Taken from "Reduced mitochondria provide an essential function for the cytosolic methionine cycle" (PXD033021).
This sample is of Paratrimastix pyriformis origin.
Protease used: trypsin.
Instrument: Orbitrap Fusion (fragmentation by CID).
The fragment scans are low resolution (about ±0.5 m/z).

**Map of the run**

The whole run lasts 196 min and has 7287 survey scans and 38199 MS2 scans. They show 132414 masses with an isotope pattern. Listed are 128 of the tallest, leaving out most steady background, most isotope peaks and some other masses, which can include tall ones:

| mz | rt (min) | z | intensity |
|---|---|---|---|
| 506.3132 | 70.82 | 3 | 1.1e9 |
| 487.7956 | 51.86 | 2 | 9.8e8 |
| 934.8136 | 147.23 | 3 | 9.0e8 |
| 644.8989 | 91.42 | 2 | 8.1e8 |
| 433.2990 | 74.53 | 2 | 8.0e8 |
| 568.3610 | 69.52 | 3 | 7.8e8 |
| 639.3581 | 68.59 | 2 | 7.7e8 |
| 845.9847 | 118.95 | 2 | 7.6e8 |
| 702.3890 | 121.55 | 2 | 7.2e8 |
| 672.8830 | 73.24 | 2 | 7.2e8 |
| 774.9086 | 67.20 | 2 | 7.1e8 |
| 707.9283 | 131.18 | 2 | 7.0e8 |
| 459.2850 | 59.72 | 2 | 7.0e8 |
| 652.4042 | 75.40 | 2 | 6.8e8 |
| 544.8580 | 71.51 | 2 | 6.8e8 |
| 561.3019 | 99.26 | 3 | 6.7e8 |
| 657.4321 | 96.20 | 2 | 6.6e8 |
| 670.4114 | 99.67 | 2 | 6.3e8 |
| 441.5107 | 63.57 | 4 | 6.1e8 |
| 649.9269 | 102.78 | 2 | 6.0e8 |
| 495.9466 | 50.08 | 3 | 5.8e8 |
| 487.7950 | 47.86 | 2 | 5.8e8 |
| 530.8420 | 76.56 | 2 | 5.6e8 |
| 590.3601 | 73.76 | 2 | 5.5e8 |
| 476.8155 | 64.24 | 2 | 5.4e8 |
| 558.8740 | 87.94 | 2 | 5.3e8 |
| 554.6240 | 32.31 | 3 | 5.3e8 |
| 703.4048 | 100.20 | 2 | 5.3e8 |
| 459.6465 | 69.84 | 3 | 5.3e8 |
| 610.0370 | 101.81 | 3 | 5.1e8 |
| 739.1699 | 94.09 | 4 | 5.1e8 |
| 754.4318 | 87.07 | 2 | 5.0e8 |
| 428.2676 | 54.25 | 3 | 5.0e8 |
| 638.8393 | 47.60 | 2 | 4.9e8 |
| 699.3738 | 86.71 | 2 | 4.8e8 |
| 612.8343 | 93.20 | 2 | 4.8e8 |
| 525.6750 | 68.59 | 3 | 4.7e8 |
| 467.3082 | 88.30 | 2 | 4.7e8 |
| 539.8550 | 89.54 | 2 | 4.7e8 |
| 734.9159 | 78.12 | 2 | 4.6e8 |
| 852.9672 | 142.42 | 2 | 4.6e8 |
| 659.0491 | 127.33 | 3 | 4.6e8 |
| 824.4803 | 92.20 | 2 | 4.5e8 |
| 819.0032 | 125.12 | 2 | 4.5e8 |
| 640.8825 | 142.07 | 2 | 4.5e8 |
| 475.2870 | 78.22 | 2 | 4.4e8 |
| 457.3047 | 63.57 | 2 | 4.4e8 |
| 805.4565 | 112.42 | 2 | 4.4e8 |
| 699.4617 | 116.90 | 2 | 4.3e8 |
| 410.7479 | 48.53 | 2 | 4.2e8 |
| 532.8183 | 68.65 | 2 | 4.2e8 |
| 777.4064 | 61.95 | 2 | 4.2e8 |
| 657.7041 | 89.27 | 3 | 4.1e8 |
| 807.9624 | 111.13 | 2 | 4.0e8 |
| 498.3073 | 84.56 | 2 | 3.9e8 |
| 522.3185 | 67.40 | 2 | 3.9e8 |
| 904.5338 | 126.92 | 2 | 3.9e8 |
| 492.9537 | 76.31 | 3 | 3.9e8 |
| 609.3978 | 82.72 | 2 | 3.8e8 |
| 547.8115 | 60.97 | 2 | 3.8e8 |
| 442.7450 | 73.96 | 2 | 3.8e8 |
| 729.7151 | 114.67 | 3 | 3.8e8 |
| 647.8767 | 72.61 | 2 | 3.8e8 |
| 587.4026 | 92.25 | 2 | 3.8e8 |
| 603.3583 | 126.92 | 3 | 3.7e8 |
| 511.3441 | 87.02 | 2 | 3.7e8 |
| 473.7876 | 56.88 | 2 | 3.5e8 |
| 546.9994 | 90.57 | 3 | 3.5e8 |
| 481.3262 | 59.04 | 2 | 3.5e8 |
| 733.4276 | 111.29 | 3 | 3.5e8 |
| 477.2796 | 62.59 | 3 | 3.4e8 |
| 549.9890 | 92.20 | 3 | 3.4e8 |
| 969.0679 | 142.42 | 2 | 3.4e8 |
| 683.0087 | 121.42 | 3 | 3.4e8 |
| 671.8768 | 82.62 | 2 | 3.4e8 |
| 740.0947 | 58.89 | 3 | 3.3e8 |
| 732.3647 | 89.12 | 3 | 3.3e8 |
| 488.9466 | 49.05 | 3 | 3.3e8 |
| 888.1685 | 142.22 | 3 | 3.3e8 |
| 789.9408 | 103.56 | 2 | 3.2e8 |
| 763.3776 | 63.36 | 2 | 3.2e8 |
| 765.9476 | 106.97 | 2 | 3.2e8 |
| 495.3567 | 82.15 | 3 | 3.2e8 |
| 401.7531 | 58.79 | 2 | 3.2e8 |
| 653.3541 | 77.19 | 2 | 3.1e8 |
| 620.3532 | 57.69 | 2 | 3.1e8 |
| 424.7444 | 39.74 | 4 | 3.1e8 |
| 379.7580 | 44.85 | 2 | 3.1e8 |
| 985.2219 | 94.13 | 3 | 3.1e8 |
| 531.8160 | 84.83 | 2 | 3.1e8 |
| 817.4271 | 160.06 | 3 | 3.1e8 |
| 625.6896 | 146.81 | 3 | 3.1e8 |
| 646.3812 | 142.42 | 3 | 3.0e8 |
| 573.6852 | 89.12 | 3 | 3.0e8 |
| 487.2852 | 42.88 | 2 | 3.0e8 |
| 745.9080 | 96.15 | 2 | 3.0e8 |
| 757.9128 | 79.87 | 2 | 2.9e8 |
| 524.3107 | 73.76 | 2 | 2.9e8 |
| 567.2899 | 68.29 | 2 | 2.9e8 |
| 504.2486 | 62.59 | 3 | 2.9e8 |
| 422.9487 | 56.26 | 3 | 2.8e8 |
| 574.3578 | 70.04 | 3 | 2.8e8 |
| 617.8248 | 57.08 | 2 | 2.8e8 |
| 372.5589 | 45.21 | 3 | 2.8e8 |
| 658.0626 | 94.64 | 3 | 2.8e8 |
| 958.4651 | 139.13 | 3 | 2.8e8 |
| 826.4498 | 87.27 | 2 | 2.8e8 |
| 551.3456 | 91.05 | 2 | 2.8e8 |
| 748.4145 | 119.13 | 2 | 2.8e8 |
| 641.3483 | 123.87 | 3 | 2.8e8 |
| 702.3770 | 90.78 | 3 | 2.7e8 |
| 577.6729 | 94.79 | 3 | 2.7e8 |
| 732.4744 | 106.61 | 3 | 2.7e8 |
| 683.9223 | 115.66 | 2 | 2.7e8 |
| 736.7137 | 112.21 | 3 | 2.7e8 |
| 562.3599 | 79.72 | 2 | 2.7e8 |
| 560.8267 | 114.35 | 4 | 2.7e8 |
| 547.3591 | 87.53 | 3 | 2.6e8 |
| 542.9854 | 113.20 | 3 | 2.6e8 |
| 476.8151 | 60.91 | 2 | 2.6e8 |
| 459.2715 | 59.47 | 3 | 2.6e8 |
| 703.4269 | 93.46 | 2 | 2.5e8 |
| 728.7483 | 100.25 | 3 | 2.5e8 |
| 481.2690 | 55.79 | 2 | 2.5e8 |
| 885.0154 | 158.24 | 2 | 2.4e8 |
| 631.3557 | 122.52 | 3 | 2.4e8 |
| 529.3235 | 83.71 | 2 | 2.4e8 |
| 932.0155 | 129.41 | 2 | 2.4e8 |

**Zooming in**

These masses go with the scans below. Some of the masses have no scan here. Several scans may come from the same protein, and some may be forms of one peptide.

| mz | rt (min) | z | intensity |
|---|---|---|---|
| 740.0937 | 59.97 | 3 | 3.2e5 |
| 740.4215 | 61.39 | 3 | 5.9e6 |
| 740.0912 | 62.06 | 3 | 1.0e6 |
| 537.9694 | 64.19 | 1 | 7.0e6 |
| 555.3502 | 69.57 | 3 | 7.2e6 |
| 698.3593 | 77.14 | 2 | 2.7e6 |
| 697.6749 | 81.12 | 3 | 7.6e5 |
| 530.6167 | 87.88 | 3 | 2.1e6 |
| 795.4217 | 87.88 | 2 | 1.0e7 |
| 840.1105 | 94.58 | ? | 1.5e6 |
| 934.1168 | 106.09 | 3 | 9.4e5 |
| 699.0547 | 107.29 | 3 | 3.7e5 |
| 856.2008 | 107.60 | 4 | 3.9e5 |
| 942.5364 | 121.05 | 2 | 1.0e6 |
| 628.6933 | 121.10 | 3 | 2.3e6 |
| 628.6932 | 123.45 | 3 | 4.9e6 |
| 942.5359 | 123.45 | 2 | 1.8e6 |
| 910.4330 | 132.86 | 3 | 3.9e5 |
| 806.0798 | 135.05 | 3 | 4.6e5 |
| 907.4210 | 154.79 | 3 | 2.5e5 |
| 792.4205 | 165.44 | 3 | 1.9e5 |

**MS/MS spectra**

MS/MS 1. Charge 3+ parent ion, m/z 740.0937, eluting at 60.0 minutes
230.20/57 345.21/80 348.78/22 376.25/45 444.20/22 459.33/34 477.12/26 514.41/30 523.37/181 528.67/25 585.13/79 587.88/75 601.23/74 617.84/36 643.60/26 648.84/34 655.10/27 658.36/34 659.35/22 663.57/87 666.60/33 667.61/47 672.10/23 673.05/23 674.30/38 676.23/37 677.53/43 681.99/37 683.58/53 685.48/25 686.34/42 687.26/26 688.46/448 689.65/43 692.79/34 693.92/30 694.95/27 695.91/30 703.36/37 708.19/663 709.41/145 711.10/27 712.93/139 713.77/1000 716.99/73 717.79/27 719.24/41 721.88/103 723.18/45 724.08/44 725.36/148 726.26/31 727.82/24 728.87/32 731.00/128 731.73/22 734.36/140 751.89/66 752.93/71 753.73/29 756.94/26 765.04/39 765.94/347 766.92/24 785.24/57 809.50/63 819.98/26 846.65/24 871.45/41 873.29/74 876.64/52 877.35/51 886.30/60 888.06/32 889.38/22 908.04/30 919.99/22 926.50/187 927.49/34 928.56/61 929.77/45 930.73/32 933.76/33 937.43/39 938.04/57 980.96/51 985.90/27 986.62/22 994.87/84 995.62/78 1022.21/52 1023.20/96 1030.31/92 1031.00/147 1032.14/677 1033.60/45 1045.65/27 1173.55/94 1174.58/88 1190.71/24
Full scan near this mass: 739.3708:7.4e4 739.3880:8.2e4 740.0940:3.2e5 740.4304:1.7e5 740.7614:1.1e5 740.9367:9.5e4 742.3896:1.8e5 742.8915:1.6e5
Peptide candidates: {"[TMT6plex]-DQQIATSAEK[TMT6plex]PNTK[TMT6plex]": "99%"}
From: Pyruvate:ferredoxin oxidoreductase (PAPYR_5359, A0ABQ8UHW7)
Fragment matches: 688.46 (y4), 765.94 (b10(2+)), 734.36 (p-H2O(3+)), 1173.55 (b9), 1174.58 (b9 isotope), 345.21 (b1), 601.23 (b3), 752.93 (y10(2+)), 376.25 (y1), 689.65 (y4 isotope), 871.45 (b12(2+)), 1045.65 (y5)

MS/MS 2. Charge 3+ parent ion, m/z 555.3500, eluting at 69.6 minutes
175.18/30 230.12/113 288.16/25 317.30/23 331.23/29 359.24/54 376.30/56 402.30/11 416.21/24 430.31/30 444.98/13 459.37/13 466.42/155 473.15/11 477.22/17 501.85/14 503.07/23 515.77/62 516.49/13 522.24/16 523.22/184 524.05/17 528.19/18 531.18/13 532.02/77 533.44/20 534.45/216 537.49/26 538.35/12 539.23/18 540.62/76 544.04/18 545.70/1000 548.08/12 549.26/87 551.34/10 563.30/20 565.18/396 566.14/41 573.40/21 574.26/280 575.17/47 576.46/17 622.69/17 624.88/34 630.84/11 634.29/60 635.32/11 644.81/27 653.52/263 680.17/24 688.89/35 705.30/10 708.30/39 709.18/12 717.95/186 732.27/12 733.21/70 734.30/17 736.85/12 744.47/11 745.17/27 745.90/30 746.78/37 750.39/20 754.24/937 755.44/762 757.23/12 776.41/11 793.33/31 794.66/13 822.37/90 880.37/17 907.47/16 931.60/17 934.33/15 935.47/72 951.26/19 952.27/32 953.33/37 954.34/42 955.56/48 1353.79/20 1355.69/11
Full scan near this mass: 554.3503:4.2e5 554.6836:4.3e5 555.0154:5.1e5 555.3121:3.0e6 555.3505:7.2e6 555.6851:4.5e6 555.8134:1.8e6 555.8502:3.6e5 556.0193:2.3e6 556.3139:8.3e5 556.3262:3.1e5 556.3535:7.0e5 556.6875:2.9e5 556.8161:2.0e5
Peptide candidates: {"[TMT6plex]-EGFAVK[TMT6plex]PTK[TMT6plex]": "99%"}
From: Pyruvate:ferredoxin oxidoreductase (PAPYR_5359, A0ABQ8UHW7)
Fragment matches: 545.70 (b6(2+)), 574.26 (y3), 653.52 (y8(2+)), 466.42 (y4(2+)), 230.12 (y2-H2O(2+)), 549.26 (p-H2O(3+)), 733.21 (b5), 515.77 (y5(2+)), 634.29 (b4), 376.30 (y1), 575.17 (y3 isotope), 624.88 (y7(2+)), 331.23 (a1), 416.21 (b2), 734.30 (b5 isotope), 635.32 (b4 isotope)

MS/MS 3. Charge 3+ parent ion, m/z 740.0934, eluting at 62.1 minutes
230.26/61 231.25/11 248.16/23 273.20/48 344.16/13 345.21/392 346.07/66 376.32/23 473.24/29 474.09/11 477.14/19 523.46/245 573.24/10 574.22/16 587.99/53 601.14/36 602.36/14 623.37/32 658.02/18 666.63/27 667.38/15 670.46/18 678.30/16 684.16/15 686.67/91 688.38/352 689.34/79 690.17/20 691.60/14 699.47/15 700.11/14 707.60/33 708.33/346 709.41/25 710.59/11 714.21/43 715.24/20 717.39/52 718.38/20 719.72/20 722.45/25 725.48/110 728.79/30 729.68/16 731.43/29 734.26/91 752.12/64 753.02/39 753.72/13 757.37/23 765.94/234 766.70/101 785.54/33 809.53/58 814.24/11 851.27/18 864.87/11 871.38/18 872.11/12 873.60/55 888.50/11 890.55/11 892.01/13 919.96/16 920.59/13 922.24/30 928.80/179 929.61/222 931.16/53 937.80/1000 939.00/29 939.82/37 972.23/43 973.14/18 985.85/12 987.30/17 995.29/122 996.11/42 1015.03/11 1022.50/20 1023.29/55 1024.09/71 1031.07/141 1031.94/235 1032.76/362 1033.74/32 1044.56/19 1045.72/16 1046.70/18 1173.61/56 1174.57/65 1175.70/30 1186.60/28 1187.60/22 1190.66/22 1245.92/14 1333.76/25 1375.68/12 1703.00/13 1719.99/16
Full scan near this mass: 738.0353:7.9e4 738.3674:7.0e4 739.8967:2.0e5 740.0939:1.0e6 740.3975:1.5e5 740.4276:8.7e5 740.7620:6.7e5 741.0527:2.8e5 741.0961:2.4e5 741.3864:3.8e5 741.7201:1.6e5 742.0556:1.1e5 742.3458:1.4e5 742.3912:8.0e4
Same precursor as scan 1, but 2 min later. Shared peaks include scan 1's b1, b3, b9, b10(2+), y1 and y4.
Peptide candidates: {"[TMT6plex]-DQQIATSAEK[TMT6plex]PNTK[TMT6plex]": "99%"}
From: Pyruvate:ferredoxin oxidoreductase (PAPYR_5359, A0ABQ8UHW7)
Fragment matches: 937.80 (y13(2+)), 345.21 (b1), 688.38 (y4), 708.33 (y9-H2O(2+)), 765.94 (b10(2+)), 928.80 (y13-H2O(2+)), 734.26 (p-H2O(3+)), 689.34 (y4 isotope), 1174.57 (y6), 809.53 (y11(2+)), 1173.61 (b9), 873.60 (y12(2+)), 717.39 (y9(2+)), 714.21 (b4), 601.14 (b3), 785.54 (b5), 623.37 (y7(2+)), 922.24 (b13(2+)), 1175.70 (y6 isotope), 473.24 (b2), 376.32 (y1), 715.24 (b4 isotope), 474.09 (b2 isotope)

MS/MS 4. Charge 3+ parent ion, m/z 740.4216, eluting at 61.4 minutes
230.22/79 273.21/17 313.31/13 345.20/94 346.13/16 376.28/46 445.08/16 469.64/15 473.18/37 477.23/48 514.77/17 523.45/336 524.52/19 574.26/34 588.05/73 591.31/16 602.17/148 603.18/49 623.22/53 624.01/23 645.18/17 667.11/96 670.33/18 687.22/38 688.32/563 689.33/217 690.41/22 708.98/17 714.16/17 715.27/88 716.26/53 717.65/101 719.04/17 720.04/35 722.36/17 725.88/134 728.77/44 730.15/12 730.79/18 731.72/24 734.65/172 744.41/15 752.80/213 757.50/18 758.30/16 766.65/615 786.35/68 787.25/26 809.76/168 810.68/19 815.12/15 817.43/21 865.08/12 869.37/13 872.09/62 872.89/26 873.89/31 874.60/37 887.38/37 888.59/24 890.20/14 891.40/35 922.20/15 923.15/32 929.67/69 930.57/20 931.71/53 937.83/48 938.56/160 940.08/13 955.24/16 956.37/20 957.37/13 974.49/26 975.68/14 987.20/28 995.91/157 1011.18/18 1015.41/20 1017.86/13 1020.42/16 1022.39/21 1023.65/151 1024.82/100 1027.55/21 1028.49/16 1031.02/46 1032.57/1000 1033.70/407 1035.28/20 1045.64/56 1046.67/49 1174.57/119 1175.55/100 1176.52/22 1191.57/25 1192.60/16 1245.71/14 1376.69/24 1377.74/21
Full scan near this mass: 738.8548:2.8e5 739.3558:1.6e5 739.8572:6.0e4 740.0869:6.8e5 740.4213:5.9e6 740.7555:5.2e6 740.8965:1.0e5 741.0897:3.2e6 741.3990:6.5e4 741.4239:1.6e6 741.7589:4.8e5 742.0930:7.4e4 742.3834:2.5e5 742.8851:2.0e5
Relative to scan 1, the neutral mass is about 0.98 Da heavier. The peaks in common include scan 1's b1, y1, y4, y5 and y10(2+).
Peptide candidates: {"[TMT6plex]-DQQ[Deamidated]IATSAEK[TMT6plex]PNTK[TMT6plex]": "90%", "[TMT6plex]-DQ[Deamidated]QIATSAEK[TMT6plex]PNTK[TMT6plex]": "5%"}
The doubt is over which residue is modified.
From: Pyruvate:ferredoxin oxidoreductase (PAPYR_5359, A0ABQ8UHW7)
Fragment matches under the best match: 766.65 (b10(2+)), 688.32 (y4), 523.45 (b8(2+) or y5(2+)), 689.33 (y4 isotope), 752.80 (y10(2+)), 734.65 (p-H2O(3+)), 809.76 (y11(2+)), 602.17 (b3), 1174.57 (y6 or b9), 717.65 (y9(2+)), 667.11 (y8(2+)), 345.20 (b1), 715.27 (b4), 786.35 (b5), 872.09 (b12(2+)), 1045.64 (y5), 716.26 (b4 isotope), 623.22 (y7(2+)), 603.18 (b3 isotope), 477.23 (y2), 376.28 (y1), 473.18 (b2), 887.38 (b6), 873.89 (y12(2+)), 787.25 (b5 isotope), 974.49 (b7), 975.68 (b7 isotope), 1245.71 (y7)

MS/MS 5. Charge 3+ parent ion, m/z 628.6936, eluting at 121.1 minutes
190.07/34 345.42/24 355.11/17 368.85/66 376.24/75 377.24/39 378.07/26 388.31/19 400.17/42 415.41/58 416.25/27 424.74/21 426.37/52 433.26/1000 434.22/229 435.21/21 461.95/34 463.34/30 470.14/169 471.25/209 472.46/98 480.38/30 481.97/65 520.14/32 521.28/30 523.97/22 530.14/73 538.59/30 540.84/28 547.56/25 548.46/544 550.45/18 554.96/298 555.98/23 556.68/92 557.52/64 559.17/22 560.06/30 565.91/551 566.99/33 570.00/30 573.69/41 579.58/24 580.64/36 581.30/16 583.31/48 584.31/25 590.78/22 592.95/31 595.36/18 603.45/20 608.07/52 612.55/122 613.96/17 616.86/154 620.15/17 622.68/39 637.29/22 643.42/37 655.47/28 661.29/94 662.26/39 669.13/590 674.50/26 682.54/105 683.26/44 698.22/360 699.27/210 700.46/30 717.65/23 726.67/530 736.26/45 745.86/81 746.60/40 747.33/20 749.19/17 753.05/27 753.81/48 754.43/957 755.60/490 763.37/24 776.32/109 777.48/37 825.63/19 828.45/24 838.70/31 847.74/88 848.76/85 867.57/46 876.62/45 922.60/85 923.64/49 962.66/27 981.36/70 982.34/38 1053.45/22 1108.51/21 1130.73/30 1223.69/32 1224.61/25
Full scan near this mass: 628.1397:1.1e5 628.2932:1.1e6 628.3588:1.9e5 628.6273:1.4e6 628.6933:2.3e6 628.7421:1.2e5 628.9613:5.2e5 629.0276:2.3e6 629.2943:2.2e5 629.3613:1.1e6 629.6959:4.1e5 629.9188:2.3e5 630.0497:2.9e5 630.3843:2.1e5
Peptide candidates: {"[TMT6plex]-GLAPSVPAWDLN[Deamidated]GK[TMT6plex]": "99%"}
From: Pyruvate:ferredoxin oxidoreductase (PAPYR_5359, A0ABQ8UHW7)
Fragment matches: 433.26 (y2), 754.43 (b6), 669.13 (b11(2+)), 565.91 (y8(2+)), 548.46 (y3), 726.67 (b12(2+)), 755.60 (b6 isotope), 554.96 (b9(2+)), 434.22 (y2 isotope), 471.25 (b3), 612.55 (b10(2+)), 776.32 (y5), 661.29 (y4), 556.68 (y8-H2O(2+)), 922.60 (b8), 745.86 (b13-H2O(2+)), 376.24 (y1), 923.64 (b8 isotope), 400.17 (b2), 662.26 (y4 isotope), 777.48 (y5 isotope), 1223.69 (b10), 655.47 (b5), 1224.61 (b10 isotope), 1108.51 (b9)

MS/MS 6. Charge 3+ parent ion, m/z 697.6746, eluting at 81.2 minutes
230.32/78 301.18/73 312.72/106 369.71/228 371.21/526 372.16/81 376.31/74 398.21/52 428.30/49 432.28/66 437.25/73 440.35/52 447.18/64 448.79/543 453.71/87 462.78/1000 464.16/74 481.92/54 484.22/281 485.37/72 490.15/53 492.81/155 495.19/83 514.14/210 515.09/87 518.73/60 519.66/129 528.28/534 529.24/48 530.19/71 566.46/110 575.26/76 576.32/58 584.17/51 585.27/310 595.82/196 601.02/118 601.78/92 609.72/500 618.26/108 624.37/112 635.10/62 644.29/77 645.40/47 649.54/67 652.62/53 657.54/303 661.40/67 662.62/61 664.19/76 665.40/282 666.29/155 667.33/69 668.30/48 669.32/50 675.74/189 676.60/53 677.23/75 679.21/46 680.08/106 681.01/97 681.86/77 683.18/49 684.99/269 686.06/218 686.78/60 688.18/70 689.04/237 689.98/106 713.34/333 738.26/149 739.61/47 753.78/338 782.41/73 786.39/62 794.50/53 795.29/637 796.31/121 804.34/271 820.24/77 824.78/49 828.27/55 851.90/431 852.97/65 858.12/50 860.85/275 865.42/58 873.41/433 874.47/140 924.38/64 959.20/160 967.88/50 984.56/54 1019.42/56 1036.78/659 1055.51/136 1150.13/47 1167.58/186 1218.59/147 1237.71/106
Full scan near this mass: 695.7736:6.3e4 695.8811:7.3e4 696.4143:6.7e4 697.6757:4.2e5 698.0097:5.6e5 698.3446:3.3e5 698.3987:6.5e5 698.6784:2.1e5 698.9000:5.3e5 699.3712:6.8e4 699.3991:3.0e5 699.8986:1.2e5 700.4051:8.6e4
Peptide candidates: {"[TMT6plex]-QHENWMYC[Carbamidomethyl]QTLPVR": "99%"}
From: Pyruvate:ferredoxin oxidoreductase (PAPYR_5359, A0ABQ8UHW7)
Fragment matches: 462.78 (b5(2+)), 795.29 (b10-H2O(2+)), 528.28 (b6(2+)), 371.21 (y3), 609.72 (b7(2+)), 873.41 (y7), 851.90 (b11-H2O(2+)), 753.78 (b9(2+)), 713.34 (y6), 585.27 (y5), 484.22 (y4), 860.85 (b11(2+)), 804.34 (b10(2+)), 369.71 (b4(2+)), 1167.58 (y9), 959.20 (b13(2+)), 738.26 (b4), 1218.59 (b7), 874.47 (y7 isotope), 1055.51 (b6), 624.37 (b3), 312.72 (b3(2+)), 495.19 (b2), 372.16 (y3 isotope), 437.25 (y7(2+)), 485.37 (y4 isotope), 924.38 (b5), 518.73 (y8(2+))

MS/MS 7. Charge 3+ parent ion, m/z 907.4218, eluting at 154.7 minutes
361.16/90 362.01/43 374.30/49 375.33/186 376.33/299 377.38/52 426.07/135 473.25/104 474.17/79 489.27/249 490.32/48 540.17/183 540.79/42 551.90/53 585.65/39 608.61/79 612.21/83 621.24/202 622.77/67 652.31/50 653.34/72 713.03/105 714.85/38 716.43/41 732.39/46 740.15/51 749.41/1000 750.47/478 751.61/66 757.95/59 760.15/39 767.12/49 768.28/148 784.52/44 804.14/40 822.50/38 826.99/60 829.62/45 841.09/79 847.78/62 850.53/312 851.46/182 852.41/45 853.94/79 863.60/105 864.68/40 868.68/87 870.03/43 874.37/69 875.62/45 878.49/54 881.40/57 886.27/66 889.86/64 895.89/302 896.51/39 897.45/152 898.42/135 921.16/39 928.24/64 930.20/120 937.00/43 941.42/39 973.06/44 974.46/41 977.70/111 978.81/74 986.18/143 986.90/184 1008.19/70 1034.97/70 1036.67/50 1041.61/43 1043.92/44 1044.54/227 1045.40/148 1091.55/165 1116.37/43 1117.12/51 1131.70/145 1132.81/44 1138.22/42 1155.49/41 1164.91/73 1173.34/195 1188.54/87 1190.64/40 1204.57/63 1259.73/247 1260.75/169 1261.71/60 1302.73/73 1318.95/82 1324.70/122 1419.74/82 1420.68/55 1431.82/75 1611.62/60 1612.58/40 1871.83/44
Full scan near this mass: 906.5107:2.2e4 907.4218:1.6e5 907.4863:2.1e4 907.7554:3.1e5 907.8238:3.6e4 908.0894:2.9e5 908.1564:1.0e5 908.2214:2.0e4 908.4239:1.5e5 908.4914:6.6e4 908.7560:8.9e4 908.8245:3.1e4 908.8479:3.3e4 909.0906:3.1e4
Peptide candidates: {"[TMT6plex]-MPYFEFSGAC[Carbamidomethyl]GGC[Trioxidation]GETPYLK[TMT6plex]": "85%"}
From: Pyruvate:ferredoxin oxidoreductase (PAPYR_5359, A0ABQ8UHW7)
Fragment matches: 749.41 (y4), 750.47 (y4 isotope), 850.53 (y5), 376.33 (y1), 489.27 (y2), 1259.73 (b9), 1044.54 (b6), 621.24 (b3), 1173.34 (b19(2+)), 375.33 (y4(2+)), 851.46 (y5 isotope), 1260.75 (b9 isotope), 897.45 (b5), 768.28 (b4), 1045.40 (b6 isotope), 1131.70 (b7), 986.18 (b16(2+)), 426.07 (y5(2+)), 361.16 (b1), 1188.54 (b8), 1419.74 (b10), 1034.97 (b17(2+)), 1420.68 (b10 isotope), 377.38 (y1 isotope), 652.31 (y3), 1036.67 (y7), 1132.81 (b7 isotope)

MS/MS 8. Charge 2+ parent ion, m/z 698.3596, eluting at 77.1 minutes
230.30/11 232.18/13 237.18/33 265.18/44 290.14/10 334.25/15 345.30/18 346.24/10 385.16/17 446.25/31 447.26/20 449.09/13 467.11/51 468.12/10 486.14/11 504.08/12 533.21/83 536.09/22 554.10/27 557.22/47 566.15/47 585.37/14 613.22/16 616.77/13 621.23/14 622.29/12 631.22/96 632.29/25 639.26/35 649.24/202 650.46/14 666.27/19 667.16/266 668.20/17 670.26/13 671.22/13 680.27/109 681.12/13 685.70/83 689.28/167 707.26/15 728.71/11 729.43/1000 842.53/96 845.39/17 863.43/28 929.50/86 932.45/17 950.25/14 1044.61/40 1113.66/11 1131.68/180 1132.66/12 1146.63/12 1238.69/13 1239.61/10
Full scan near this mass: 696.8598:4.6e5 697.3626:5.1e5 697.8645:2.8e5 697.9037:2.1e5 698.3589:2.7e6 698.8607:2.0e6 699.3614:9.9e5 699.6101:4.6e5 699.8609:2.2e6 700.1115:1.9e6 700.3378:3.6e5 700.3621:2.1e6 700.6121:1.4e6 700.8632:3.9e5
Peptide candidates: {"YTSDSLPVSTLGR": "99%"}
From: Pyruvate:ferredoxin oxidoreductase (PAPYR_5359, A0ABQ8UHW7)
Fragment matches: 729.43 (y7), 667.16 (b6), 649.24 (b6-H2O), 1131.68 (y11), 689.28 (p-H2O(2+)), 842.53 (y8), 929.50 (y9), 533.21 (y5), 467.11 (b4), 557.22 (y11-H2O(2+)), 566.15 (y11(2+)), 265.18 (b2), 1044.61 (y10), 639.26 (a6), 237.18 (a2), 446.25 (y4), 863.43 (b8), 554.10 (b5), 536.09 (b5-H2O), 668.20 (b6 isotope), 1132.66 (y11 isotope), 468.12 (b4 isotope)

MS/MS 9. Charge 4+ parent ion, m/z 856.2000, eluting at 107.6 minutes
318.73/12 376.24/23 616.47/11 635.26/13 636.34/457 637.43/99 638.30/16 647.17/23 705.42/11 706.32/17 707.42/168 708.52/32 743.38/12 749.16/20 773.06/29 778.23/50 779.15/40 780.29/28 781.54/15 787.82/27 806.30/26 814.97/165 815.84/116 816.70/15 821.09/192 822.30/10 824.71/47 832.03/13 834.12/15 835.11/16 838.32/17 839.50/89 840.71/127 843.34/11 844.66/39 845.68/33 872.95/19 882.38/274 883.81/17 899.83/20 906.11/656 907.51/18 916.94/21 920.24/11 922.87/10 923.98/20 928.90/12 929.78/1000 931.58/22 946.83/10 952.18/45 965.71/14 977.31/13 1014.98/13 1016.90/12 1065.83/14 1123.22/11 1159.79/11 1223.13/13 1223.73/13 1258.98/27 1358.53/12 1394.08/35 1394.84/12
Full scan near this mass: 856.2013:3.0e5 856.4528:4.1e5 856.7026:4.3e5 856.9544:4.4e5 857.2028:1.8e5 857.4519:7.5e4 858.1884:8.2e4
Peptide candidates: {"[TMT6plex]-C[Carbamidomethyl]SFVC[Carbamidomethyl]PHAVIRPYLVTDAEAQAAPYK[TMT6plex]": "99%"}
From: Pyruvate:ferredoxin oxidoreductase (PAPYR_5359, A0ABQ8UHW7)
Fragment matches: 929.78 (b23(3+)), 906.11 (b22(3+)), 636.34 (y3), 882.38 (b21(3+)), 707.42 (y4), 814.97 (y20(3+)), 637.43 (y3 isotope), 839.50 (b20(3+)), 778.23 (y5), 1394.08 (b23(2+)), 708.52 (y4 isotope), 1258.98 (b20(2+)), 376.24 (y1), 749.16 (b17(3+))

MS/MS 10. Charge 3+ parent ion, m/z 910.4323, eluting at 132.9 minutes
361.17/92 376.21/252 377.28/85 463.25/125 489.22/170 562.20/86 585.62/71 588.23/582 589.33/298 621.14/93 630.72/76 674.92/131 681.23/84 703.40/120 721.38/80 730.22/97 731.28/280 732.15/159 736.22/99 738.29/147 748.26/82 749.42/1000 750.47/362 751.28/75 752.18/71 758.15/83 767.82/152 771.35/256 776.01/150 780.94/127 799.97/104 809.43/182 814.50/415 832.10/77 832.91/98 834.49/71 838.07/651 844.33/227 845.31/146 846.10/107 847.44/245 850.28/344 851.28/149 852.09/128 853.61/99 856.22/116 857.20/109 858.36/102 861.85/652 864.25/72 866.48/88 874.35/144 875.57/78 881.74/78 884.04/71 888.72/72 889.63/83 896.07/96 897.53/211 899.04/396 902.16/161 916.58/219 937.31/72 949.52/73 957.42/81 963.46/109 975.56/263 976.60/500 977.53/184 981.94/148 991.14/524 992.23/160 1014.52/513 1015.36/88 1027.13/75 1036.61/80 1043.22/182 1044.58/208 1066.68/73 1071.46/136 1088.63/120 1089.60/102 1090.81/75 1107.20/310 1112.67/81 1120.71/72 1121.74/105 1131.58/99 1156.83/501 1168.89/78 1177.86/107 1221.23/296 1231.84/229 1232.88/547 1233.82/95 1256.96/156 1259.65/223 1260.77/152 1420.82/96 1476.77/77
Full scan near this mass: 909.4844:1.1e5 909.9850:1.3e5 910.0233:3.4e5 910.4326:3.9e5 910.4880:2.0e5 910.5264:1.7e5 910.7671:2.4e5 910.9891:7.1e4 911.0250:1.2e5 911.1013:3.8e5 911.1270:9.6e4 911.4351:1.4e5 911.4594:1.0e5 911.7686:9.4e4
Against scan 7, the neutral mass is about 9.03 Da heavier. The peaks in common include scan 7's b6, b7, b9, y1, y2, y4, y5 and y7. Shifted by that mass, divided by the ion's charge: that scan's b16(2+) to 991.14, b19(2+) to 1177.86.
Peptide candidates: {"[TMT6plex]-MPYFEFSGAC[Carbamidomethyl]GGC[Carbamidomethyl]GETPYLK[TMT6plex]": "99%"}
From: Pyruvate:ferredoxin oxidoreductase (PAPYR_5359, A0ABQ8UHW7)
Fragment matches: 749.42 (y4), 991.14 (b16(2+)), 750.47 (y4 isotope), 850.28 (y5), 771.35 (y12(2+)), 376.21 (y1), 847.44 (b13(2+)), 1259.65 (b9), 897.53 (b5), 1044.58 (b6), 489.22 (y2), 1260.77 (b9 isotope), 851.28 (y5 isotope), 981.94 (y16(2+) or b16-H2O(2+)), 1177.86 (b19(2+)), 799.97 (y13(2+)), 1131.58 (b7), 736.22 (y11(2+)), 621.14 (b3), 361.17 (b1), 377.28 (y1 isotope), 1036.61 (y7), 1476.77 (b11), 834.49 (y14-H2O(2+))

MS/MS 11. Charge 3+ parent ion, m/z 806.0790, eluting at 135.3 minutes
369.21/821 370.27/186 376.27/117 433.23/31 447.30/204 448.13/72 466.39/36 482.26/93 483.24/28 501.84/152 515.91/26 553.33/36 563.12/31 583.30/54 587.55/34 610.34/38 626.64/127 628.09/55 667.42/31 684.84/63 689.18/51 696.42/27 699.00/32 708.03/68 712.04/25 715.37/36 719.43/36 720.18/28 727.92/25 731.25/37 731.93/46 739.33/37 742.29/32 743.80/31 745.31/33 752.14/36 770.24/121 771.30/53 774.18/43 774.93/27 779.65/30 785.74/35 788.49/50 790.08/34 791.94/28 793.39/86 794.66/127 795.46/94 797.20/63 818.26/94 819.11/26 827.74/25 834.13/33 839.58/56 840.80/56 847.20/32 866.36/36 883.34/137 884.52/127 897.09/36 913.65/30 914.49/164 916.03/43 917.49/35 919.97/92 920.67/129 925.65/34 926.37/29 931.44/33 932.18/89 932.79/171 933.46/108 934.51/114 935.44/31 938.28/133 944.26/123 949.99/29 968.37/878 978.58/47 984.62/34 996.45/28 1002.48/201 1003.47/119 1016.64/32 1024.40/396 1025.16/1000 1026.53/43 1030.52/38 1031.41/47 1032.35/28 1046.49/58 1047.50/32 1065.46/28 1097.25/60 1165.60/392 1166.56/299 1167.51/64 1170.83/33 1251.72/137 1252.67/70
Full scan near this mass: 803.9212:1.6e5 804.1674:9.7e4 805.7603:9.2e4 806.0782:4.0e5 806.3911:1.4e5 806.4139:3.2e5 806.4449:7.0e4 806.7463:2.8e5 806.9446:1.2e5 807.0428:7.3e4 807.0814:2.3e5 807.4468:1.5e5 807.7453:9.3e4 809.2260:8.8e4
Peptide candidates: {"[TMT6plex]-AEC[Carbamidomethyl]VELAYPASWADAALPPR": "99%"}
From: Pyruvate:ferredoxin oxidoreductase (PAPYR_5359, A0ABQ8UHW7)
Fragment matches: 968.37 (b16(2+)), 369.21 (y3), 1024.40 (b17(2+)), 1165.60 (b8), 1166.56 (b8 isotope), 1002.48 (b7), 370.27 (y3 isotope), 932.79 (b15(2+)), 501.84 (b7(2+)), 1251.72 (y12), 626.64 (y12(2+)), 1003.47 (b7 isotope), 818.26 (b5), 482.26 (y4), 793.39 (y8-NH3), 1252.67 (y12 isotope), 739.33 (y7), 553.33 (y5), 931.44 (b6), 483.24 (y4 isotope), 996.45 (y9), 819.11 (b5 isotope)

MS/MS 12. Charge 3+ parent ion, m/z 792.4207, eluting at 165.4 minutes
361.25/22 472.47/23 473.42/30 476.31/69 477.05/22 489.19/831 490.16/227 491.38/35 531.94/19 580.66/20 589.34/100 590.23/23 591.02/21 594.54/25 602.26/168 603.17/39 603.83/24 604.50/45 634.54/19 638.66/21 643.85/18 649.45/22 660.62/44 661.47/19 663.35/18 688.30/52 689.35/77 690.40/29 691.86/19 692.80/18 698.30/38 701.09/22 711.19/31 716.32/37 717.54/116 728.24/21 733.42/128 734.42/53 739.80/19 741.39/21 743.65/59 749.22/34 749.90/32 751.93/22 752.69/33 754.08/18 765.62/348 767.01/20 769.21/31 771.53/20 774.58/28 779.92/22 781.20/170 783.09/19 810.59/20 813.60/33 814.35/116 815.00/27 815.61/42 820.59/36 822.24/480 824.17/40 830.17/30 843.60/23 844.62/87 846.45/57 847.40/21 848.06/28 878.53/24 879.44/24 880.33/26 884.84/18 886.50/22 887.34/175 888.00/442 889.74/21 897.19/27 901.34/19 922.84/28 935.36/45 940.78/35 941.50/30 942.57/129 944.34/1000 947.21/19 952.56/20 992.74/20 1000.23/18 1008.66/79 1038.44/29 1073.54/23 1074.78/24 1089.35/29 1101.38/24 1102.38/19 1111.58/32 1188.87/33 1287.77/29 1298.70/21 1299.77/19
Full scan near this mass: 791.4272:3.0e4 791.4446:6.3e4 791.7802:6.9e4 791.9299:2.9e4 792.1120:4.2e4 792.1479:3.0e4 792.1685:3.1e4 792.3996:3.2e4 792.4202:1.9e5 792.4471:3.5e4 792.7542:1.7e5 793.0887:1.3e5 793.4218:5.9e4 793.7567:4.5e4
Peptide candidates: {"[TMT6plex]-FVLPGAPEFVNEIMIPC[Carbamidomethyl]GR": "99%"}
From: Pyruvate:ferredoxin oxidoreductase (PAPYR_5359, A0ABQ8UHW7)
Fragment matches: 944.34 (b15(2+)), 489.19 (y4), 822.24 (b13(2+)), 765.62 (b12(2+)), 490.16 (y4 isotope), 887.34 (b14(2+)), 781.20 (y13(2+)), 602.26 (y5), 733.42 (y6), 814.35 (b6), 589.34 (b3), 476.31 (b2), 846.45 (y7), 734.42 (y6 isotope), 603.17 (y5 isotope), 716.32 (y6-NH3), 590.23 (b3 isotope), 847.40 (y7 isotope)

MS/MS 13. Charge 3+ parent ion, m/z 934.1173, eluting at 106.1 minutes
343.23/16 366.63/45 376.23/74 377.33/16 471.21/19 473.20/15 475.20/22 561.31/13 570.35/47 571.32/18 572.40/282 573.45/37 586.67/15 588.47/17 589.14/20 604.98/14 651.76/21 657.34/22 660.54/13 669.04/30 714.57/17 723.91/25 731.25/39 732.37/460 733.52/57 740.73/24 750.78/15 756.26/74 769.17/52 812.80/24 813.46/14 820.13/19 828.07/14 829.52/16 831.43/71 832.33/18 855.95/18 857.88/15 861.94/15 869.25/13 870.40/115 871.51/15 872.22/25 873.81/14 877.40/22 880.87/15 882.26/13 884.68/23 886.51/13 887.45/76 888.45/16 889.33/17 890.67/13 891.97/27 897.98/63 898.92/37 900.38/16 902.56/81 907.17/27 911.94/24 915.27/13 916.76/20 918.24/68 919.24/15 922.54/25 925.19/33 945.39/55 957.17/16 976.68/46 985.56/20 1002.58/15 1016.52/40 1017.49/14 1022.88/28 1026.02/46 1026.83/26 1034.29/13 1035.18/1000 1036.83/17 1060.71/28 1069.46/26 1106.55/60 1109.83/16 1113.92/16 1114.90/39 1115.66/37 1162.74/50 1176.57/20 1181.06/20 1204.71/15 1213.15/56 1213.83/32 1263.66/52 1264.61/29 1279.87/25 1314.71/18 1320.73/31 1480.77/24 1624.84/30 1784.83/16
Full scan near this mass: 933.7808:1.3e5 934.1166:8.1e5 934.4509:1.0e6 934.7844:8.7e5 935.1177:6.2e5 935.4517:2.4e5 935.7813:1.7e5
Peptide candidates: {"[TMT6plex]-IQVSVMDC[Carbamidomethyl]TGC[Carbamidomethyl]GSC[Carbamidomethyl]ANVC[Carbamidomethyl]PVK[TMT6plex]": "99%"}
From: Pyruvate:ferredoxin oxidoreductase (PAPYR_5359, A0ABQ8UHW7)
Fragment matches: 1035.18 (b17(2+)), 732.37 (y4), 572.40 (y3), 870.40 (b6-NH3), 887.45 (b6), 376.23 (y1), 831.43 (y5), 733.52 (y4 isotope), 1213.15 (b20(2+)), 945.39 (y6), 570.35 (b3), 1026.02 (b17-H2O(2+)), 366.63 (y4(2+)), 1016.52 (y7), 1114.90 (b18(2+)), 573.45 (y3 isotope), 1022.88 (y16(2+)), 812.80 (b13(2+)), 475.20 (y2), 657.34 (b4), 1176.57 (y8), 571.32 (b3 isotope), 832.33 (y5 isotope), 377.33 (y1 isotope), 888.45 (b6 isotope), 871.51 (b6-NH3 isotope), 1017.49 (y7 isotope)

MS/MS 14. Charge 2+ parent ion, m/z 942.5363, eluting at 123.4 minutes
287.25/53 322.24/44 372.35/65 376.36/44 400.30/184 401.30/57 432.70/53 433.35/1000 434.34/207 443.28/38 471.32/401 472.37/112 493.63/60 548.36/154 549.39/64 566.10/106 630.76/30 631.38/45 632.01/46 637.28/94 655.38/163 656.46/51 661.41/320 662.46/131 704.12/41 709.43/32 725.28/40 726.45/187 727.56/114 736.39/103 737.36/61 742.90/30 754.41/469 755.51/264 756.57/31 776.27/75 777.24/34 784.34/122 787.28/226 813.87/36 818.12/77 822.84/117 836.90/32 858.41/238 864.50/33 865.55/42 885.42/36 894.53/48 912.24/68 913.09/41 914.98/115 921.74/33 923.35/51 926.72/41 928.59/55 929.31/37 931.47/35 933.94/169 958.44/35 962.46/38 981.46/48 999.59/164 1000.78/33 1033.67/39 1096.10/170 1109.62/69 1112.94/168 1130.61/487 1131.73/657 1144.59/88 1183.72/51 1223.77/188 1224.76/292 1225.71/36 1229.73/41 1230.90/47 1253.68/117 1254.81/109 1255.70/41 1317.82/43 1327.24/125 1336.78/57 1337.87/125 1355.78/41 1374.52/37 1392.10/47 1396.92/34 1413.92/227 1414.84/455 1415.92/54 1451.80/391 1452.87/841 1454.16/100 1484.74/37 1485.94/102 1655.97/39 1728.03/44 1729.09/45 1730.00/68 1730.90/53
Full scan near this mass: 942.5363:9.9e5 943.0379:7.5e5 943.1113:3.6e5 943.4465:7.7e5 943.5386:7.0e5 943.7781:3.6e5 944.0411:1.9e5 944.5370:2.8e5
The same neutral mass as scan 5, in a different charge state, but 2 min later. The peaks in common include scan 5's b5, b6, b10, y1, y2, y3, y4 and y8(2+).
Peptide candidates: {"[TMT6plex]-GLAPSVPAWDLN[Deamidated]GK[TMT6plex]": "99%"}
From: Pyruvate:ferredoxin oxidoreductase (PAPYR_5359, A0ABQ8UHW7)
Fragment matches: 433.35 (y2), 1130.61 (y8), 754.41 (b6), 471.32 (b3), 1451.80 (b12), 661.41 (y4), 755.51 (b6 isotope), 1413.92 (y11), 434.34 (y2 isotope), 1223.77 (b10), 726.45 (a6), 400.30 (b2), 655.38 (b5), 548.36 (y3), 662.46 (y4 isotope), 472.37 (b3 isotope), 566.10 (y8(2+)), 736.39 (b6-H2O), 637.28 (b5-H2O), 372.35 (a2), 549.39 (y3 isotope), 737.36 (b6-H2O isotope), 401.30 (b2 isotope), 1336.78 (b11), 287.25 (b1), 656.46 (b5 isotope), 376.36 (y1), 1229.73 (y9), 1033.67 (y7), 443.28 (a3), 962.46 (y6), 1484.74 (y12), 742.90 (y12(2+))

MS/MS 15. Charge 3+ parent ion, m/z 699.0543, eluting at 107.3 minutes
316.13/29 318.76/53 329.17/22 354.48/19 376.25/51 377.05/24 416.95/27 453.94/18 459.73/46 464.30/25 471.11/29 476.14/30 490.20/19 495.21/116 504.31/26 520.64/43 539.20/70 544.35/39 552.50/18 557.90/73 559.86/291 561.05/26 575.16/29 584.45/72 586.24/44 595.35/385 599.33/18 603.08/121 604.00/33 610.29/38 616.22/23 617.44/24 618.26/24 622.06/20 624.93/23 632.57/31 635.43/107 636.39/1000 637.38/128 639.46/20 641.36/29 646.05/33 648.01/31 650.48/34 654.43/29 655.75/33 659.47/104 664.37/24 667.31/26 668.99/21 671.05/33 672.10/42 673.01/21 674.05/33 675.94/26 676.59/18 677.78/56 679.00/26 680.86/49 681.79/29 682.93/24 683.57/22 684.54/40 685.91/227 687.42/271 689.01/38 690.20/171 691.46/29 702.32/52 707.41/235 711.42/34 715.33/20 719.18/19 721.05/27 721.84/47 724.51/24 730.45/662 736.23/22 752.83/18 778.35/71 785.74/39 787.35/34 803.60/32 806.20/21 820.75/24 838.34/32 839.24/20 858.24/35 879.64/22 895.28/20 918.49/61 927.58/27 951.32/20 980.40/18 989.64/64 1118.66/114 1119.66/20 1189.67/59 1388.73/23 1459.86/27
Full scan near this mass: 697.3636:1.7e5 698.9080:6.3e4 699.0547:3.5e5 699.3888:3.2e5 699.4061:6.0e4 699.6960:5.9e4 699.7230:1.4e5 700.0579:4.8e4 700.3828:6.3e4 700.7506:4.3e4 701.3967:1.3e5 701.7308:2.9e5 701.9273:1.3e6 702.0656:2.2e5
Relative to scan 9, the neutral mass is about 1326.63 Da lighter. Recurring here: that scan's y1, y3, y4 and y5. Moved by the same mass, divided by the ion's charge: scan 9's b20(2+) to 595.35 (b9(2+) here), b23(2+) to 730.45 (b12(2+) here).
Peptide candidates: {"[TMT6plex]-PYLVTDAEAQAAPYK[TMT6plex]": "99%"}
From: Pyruvate:ferredoxin oxidoreductase (PAPYR_5359, A0ABQ8UHW7)
Fragment matches: 636.39 (y3), 730.45 (b12(2+)), 595.35 (b9(2+)), 559.86 (b8(2+)), 707.41 (y4), 685.91 (b11-H2O(2+)), 690.20 (y4-NH3), 637.38 (y3 isotope), 603.08 (b3), 495.21 (b7(2+)), 1118.66 (b8), 659.47 (b10(2+)), 778.35 (y5), 539.20 (y2), 989.64 (b7), 918.49 (b6), 1189.67 (b9), 702.32 (b4), 376.25 (y1), 604.00 (b3 isotope), 1459.86 (b12), 1388.73 (b11), 1119.66 (b8 isotope), 490.20 (b2)

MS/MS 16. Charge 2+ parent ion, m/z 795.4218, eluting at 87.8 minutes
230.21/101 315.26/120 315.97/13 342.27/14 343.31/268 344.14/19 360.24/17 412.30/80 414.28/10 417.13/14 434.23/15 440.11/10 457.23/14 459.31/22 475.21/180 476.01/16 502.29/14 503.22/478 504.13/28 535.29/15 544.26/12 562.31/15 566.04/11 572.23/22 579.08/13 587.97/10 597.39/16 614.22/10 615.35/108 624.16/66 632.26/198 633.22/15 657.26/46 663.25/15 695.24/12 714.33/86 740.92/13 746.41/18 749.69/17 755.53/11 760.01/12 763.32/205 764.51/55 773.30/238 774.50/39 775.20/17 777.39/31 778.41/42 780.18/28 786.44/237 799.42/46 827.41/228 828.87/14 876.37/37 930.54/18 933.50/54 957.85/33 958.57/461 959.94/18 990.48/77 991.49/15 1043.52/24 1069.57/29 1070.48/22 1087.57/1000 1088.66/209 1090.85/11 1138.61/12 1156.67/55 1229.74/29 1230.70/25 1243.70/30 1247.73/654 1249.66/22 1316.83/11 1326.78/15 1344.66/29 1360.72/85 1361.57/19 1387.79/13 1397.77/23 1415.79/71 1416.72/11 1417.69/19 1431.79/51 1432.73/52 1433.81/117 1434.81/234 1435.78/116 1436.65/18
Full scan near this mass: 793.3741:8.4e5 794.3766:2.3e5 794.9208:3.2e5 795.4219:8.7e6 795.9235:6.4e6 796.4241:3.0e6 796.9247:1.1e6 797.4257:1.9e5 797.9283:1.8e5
Peptide candidates: {"[TMT6plex]-LC[Carbamidomethyl]PGGIMPTSTAR": "99%"}
From: Pyruvate:ferredoxin oxidoreductase (PAPYR_5359, A0ABQ8UHW7)
Fragment matches: 1087.57 (y11), 1247.73 (y12), 503.22 (b2), 958.57 (b7), 343.31 (b1), 786.44 (p-H2O(2+)), 827.41 (b6), 1088.66 (y11 isotope), 763.32 (y7), 632.26 (y6), 475.21 (a2), 315.26 (a1), 615.35 (y6-NH3 or y12-H2O(2+)), 714.33 (b5), 990.48 (y10), 1415.79 (b12), 1156.67 (b9), 764.51 (y7 isotope), 933.50 (y9), 657.26 (b4), 799.42 (a6), 876.37 (y8), 1243.70 (b10), 1344.66 (b11), 1229.74 (y12-H2O), 1069.57 (y11-H2O), 504.13 (b2 isotope), 1397.77 (b12-H2O), 572.23 (a3), 633.22 (y6 isotope), 991.49 (y10 isotope), 1416.72 (b12 isotope)

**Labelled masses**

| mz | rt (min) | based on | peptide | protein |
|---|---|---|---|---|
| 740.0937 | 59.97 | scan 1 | [TMT6plex]-DQQIATSAEK[TMT6plex]PNTK[TMT6plex] | Pyruvate:ferredoxin oxidoreductase (A0ABQ8UHW7) |
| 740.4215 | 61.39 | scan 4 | [TMT6plex]-DQQ[Deamidated]IATSAEK[TMT6plex]PNTK[TMT6plex] (site uncertain) | Pyruvate:ferredoxin oxidoreductase (A0ABQ8UHW7) |
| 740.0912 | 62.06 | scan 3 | [TMT6plex]-DQQIATSAEK[TMT6plex]PNTK[TMT6plex] | Pyruvate:ferredoxin oxidoreductase (A0ABQ8UHW7) |
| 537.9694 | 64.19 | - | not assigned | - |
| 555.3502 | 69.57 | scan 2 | [TMT6plex]-EGFAVK[TMT6plex]PTK[TMT6plex] | Pyruvate:ferredoxin oxidoreductase (A0ABQ8UHW7) |
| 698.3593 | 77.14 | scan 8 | YTSDSLPVSTLGR | Pyruvate:ferredoxin oxidoreductase (A0ABQ8UHW7) |
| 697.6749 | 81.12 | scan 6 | [TMT6plex]-QHENWMYC[Carbamidomethyl]QTLPVR | Pyruvate:ferredoxin oxidoreductase (A0ABQ8UHW7) |
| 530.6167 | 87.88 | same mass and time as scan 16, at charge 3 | [TMT6plex]-LC[Carbamidomethyl]PGGIMPTSTAR | Pyruvate:ferredoxin oxidoreductase (A0ABQ8UHW7) |
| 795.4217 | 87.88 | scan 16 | [TMT6plex]-LC[Carbamidomethyl]PGGIMPTSTAR | Pyruvate:ferredoxin oxidoreductase (A0ABQ8UHW7) |
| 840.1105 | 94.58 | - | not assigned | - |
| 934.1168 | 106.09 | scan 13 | [TMT6plex]-IQVSVMDC[Carbamidomethyl]TGC[Carbamidomethyl]GSC[Carbamidomethyl]ANVC[Carbamidomethyl]PVK[TMT6plex] | Pyruvate:ferredoxin oxidoreductase (A0ABQ8UHW7) |
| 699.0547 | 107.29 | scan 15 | [TMT6plex]-PYLVTDAEAQAAPYK[TMT6plex] | Pyruvate:ferredoxin oxidoreductase (A0ABQ8UHW7) |
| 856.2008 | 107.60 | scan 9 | [TMT6plex]-C[Carbamidomethyl]SFVC[Carbamidomethyl]PHAVIRPYLVTDAEAQAAPYK[TMT6plex] | Pyruvate:ferredoxin oxidoreductase (A0ABQ8UHW7) |
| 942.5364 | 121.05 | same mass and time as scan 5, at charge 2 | [TMT6plex]-GLAPSVPAWDLN[Deamidated]GK[TMT6plex] | Pyruvate:ferredoxin oxidoreductase (A0ABQ8UHW7) |
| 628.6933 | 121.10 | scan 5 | [TMT6plex]-GLAPSVPAWDLN[Deamidated]GK[TMT6plex] | Pyruvate:ferredoxin oxidoreductase (A0ABQ8UHW7) |
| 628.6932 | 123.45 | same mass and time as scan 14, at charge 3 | [TMT6plex]-GLAPSVPAWDLN[Deamidated]GK[TMT6plex] | Pyruvate:ferredoxin oxidoreductase (A0ABQ8UHW7) |
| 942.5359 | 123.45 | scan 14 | [TMT6plex]-GLAPSVPAWDLN[Deamidated]GK[TMT6plex] | Pyruvate:ferredoxin oxidoreductase (A0ABQ8UHW7) |
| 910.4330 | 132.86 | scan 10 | [TMT6plex]-MPYFEFSGAC[Carbamidomethyl]GGC[Carbamidomethyl]GETPYLK[TMT6plex] | Pyruvate:ferredoxin oxidoreductase (A0ABQ8UHW7) |
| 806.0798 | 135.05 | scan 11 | [TMT6plex]-AEC[Carbamidomethyl]VELAYPASWADAALPPR | Pyruvate:ferredoxin oxidoreductase (A0ABQ8UHW7) |
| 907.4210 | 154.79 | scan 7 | [TMT6plex]-MPYFEFSGAC[Carbamidomethyl]GGC[Trioxidation]GETPYLK[TMT6plex] | Pyruvate:ferredoxin oxidoreductase (A0ABQ8UHW7) |
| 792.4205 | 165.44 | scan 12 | [TMT6plex]-FVLPGAPEFVNEIMIPC[Carbamidomethyl]GR | Pyruvate:ferredoxin oxidoreductase (A0ABQ8UHW7) |

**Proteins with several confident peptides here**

- Scans 1, 2, 3, 4, 5, 6, 7, 8, 9, 10, 11, 12, 13, 14, 15 and 16: 12 peptides of Pyruvate:ferredoxin oxidoreductase (PAPYR_5359, A0ABQ8UHW7). These scans cover residues 609-673, 678-691, 698-732, 743-763, 776-803 and 809-828 of its 1200 residues.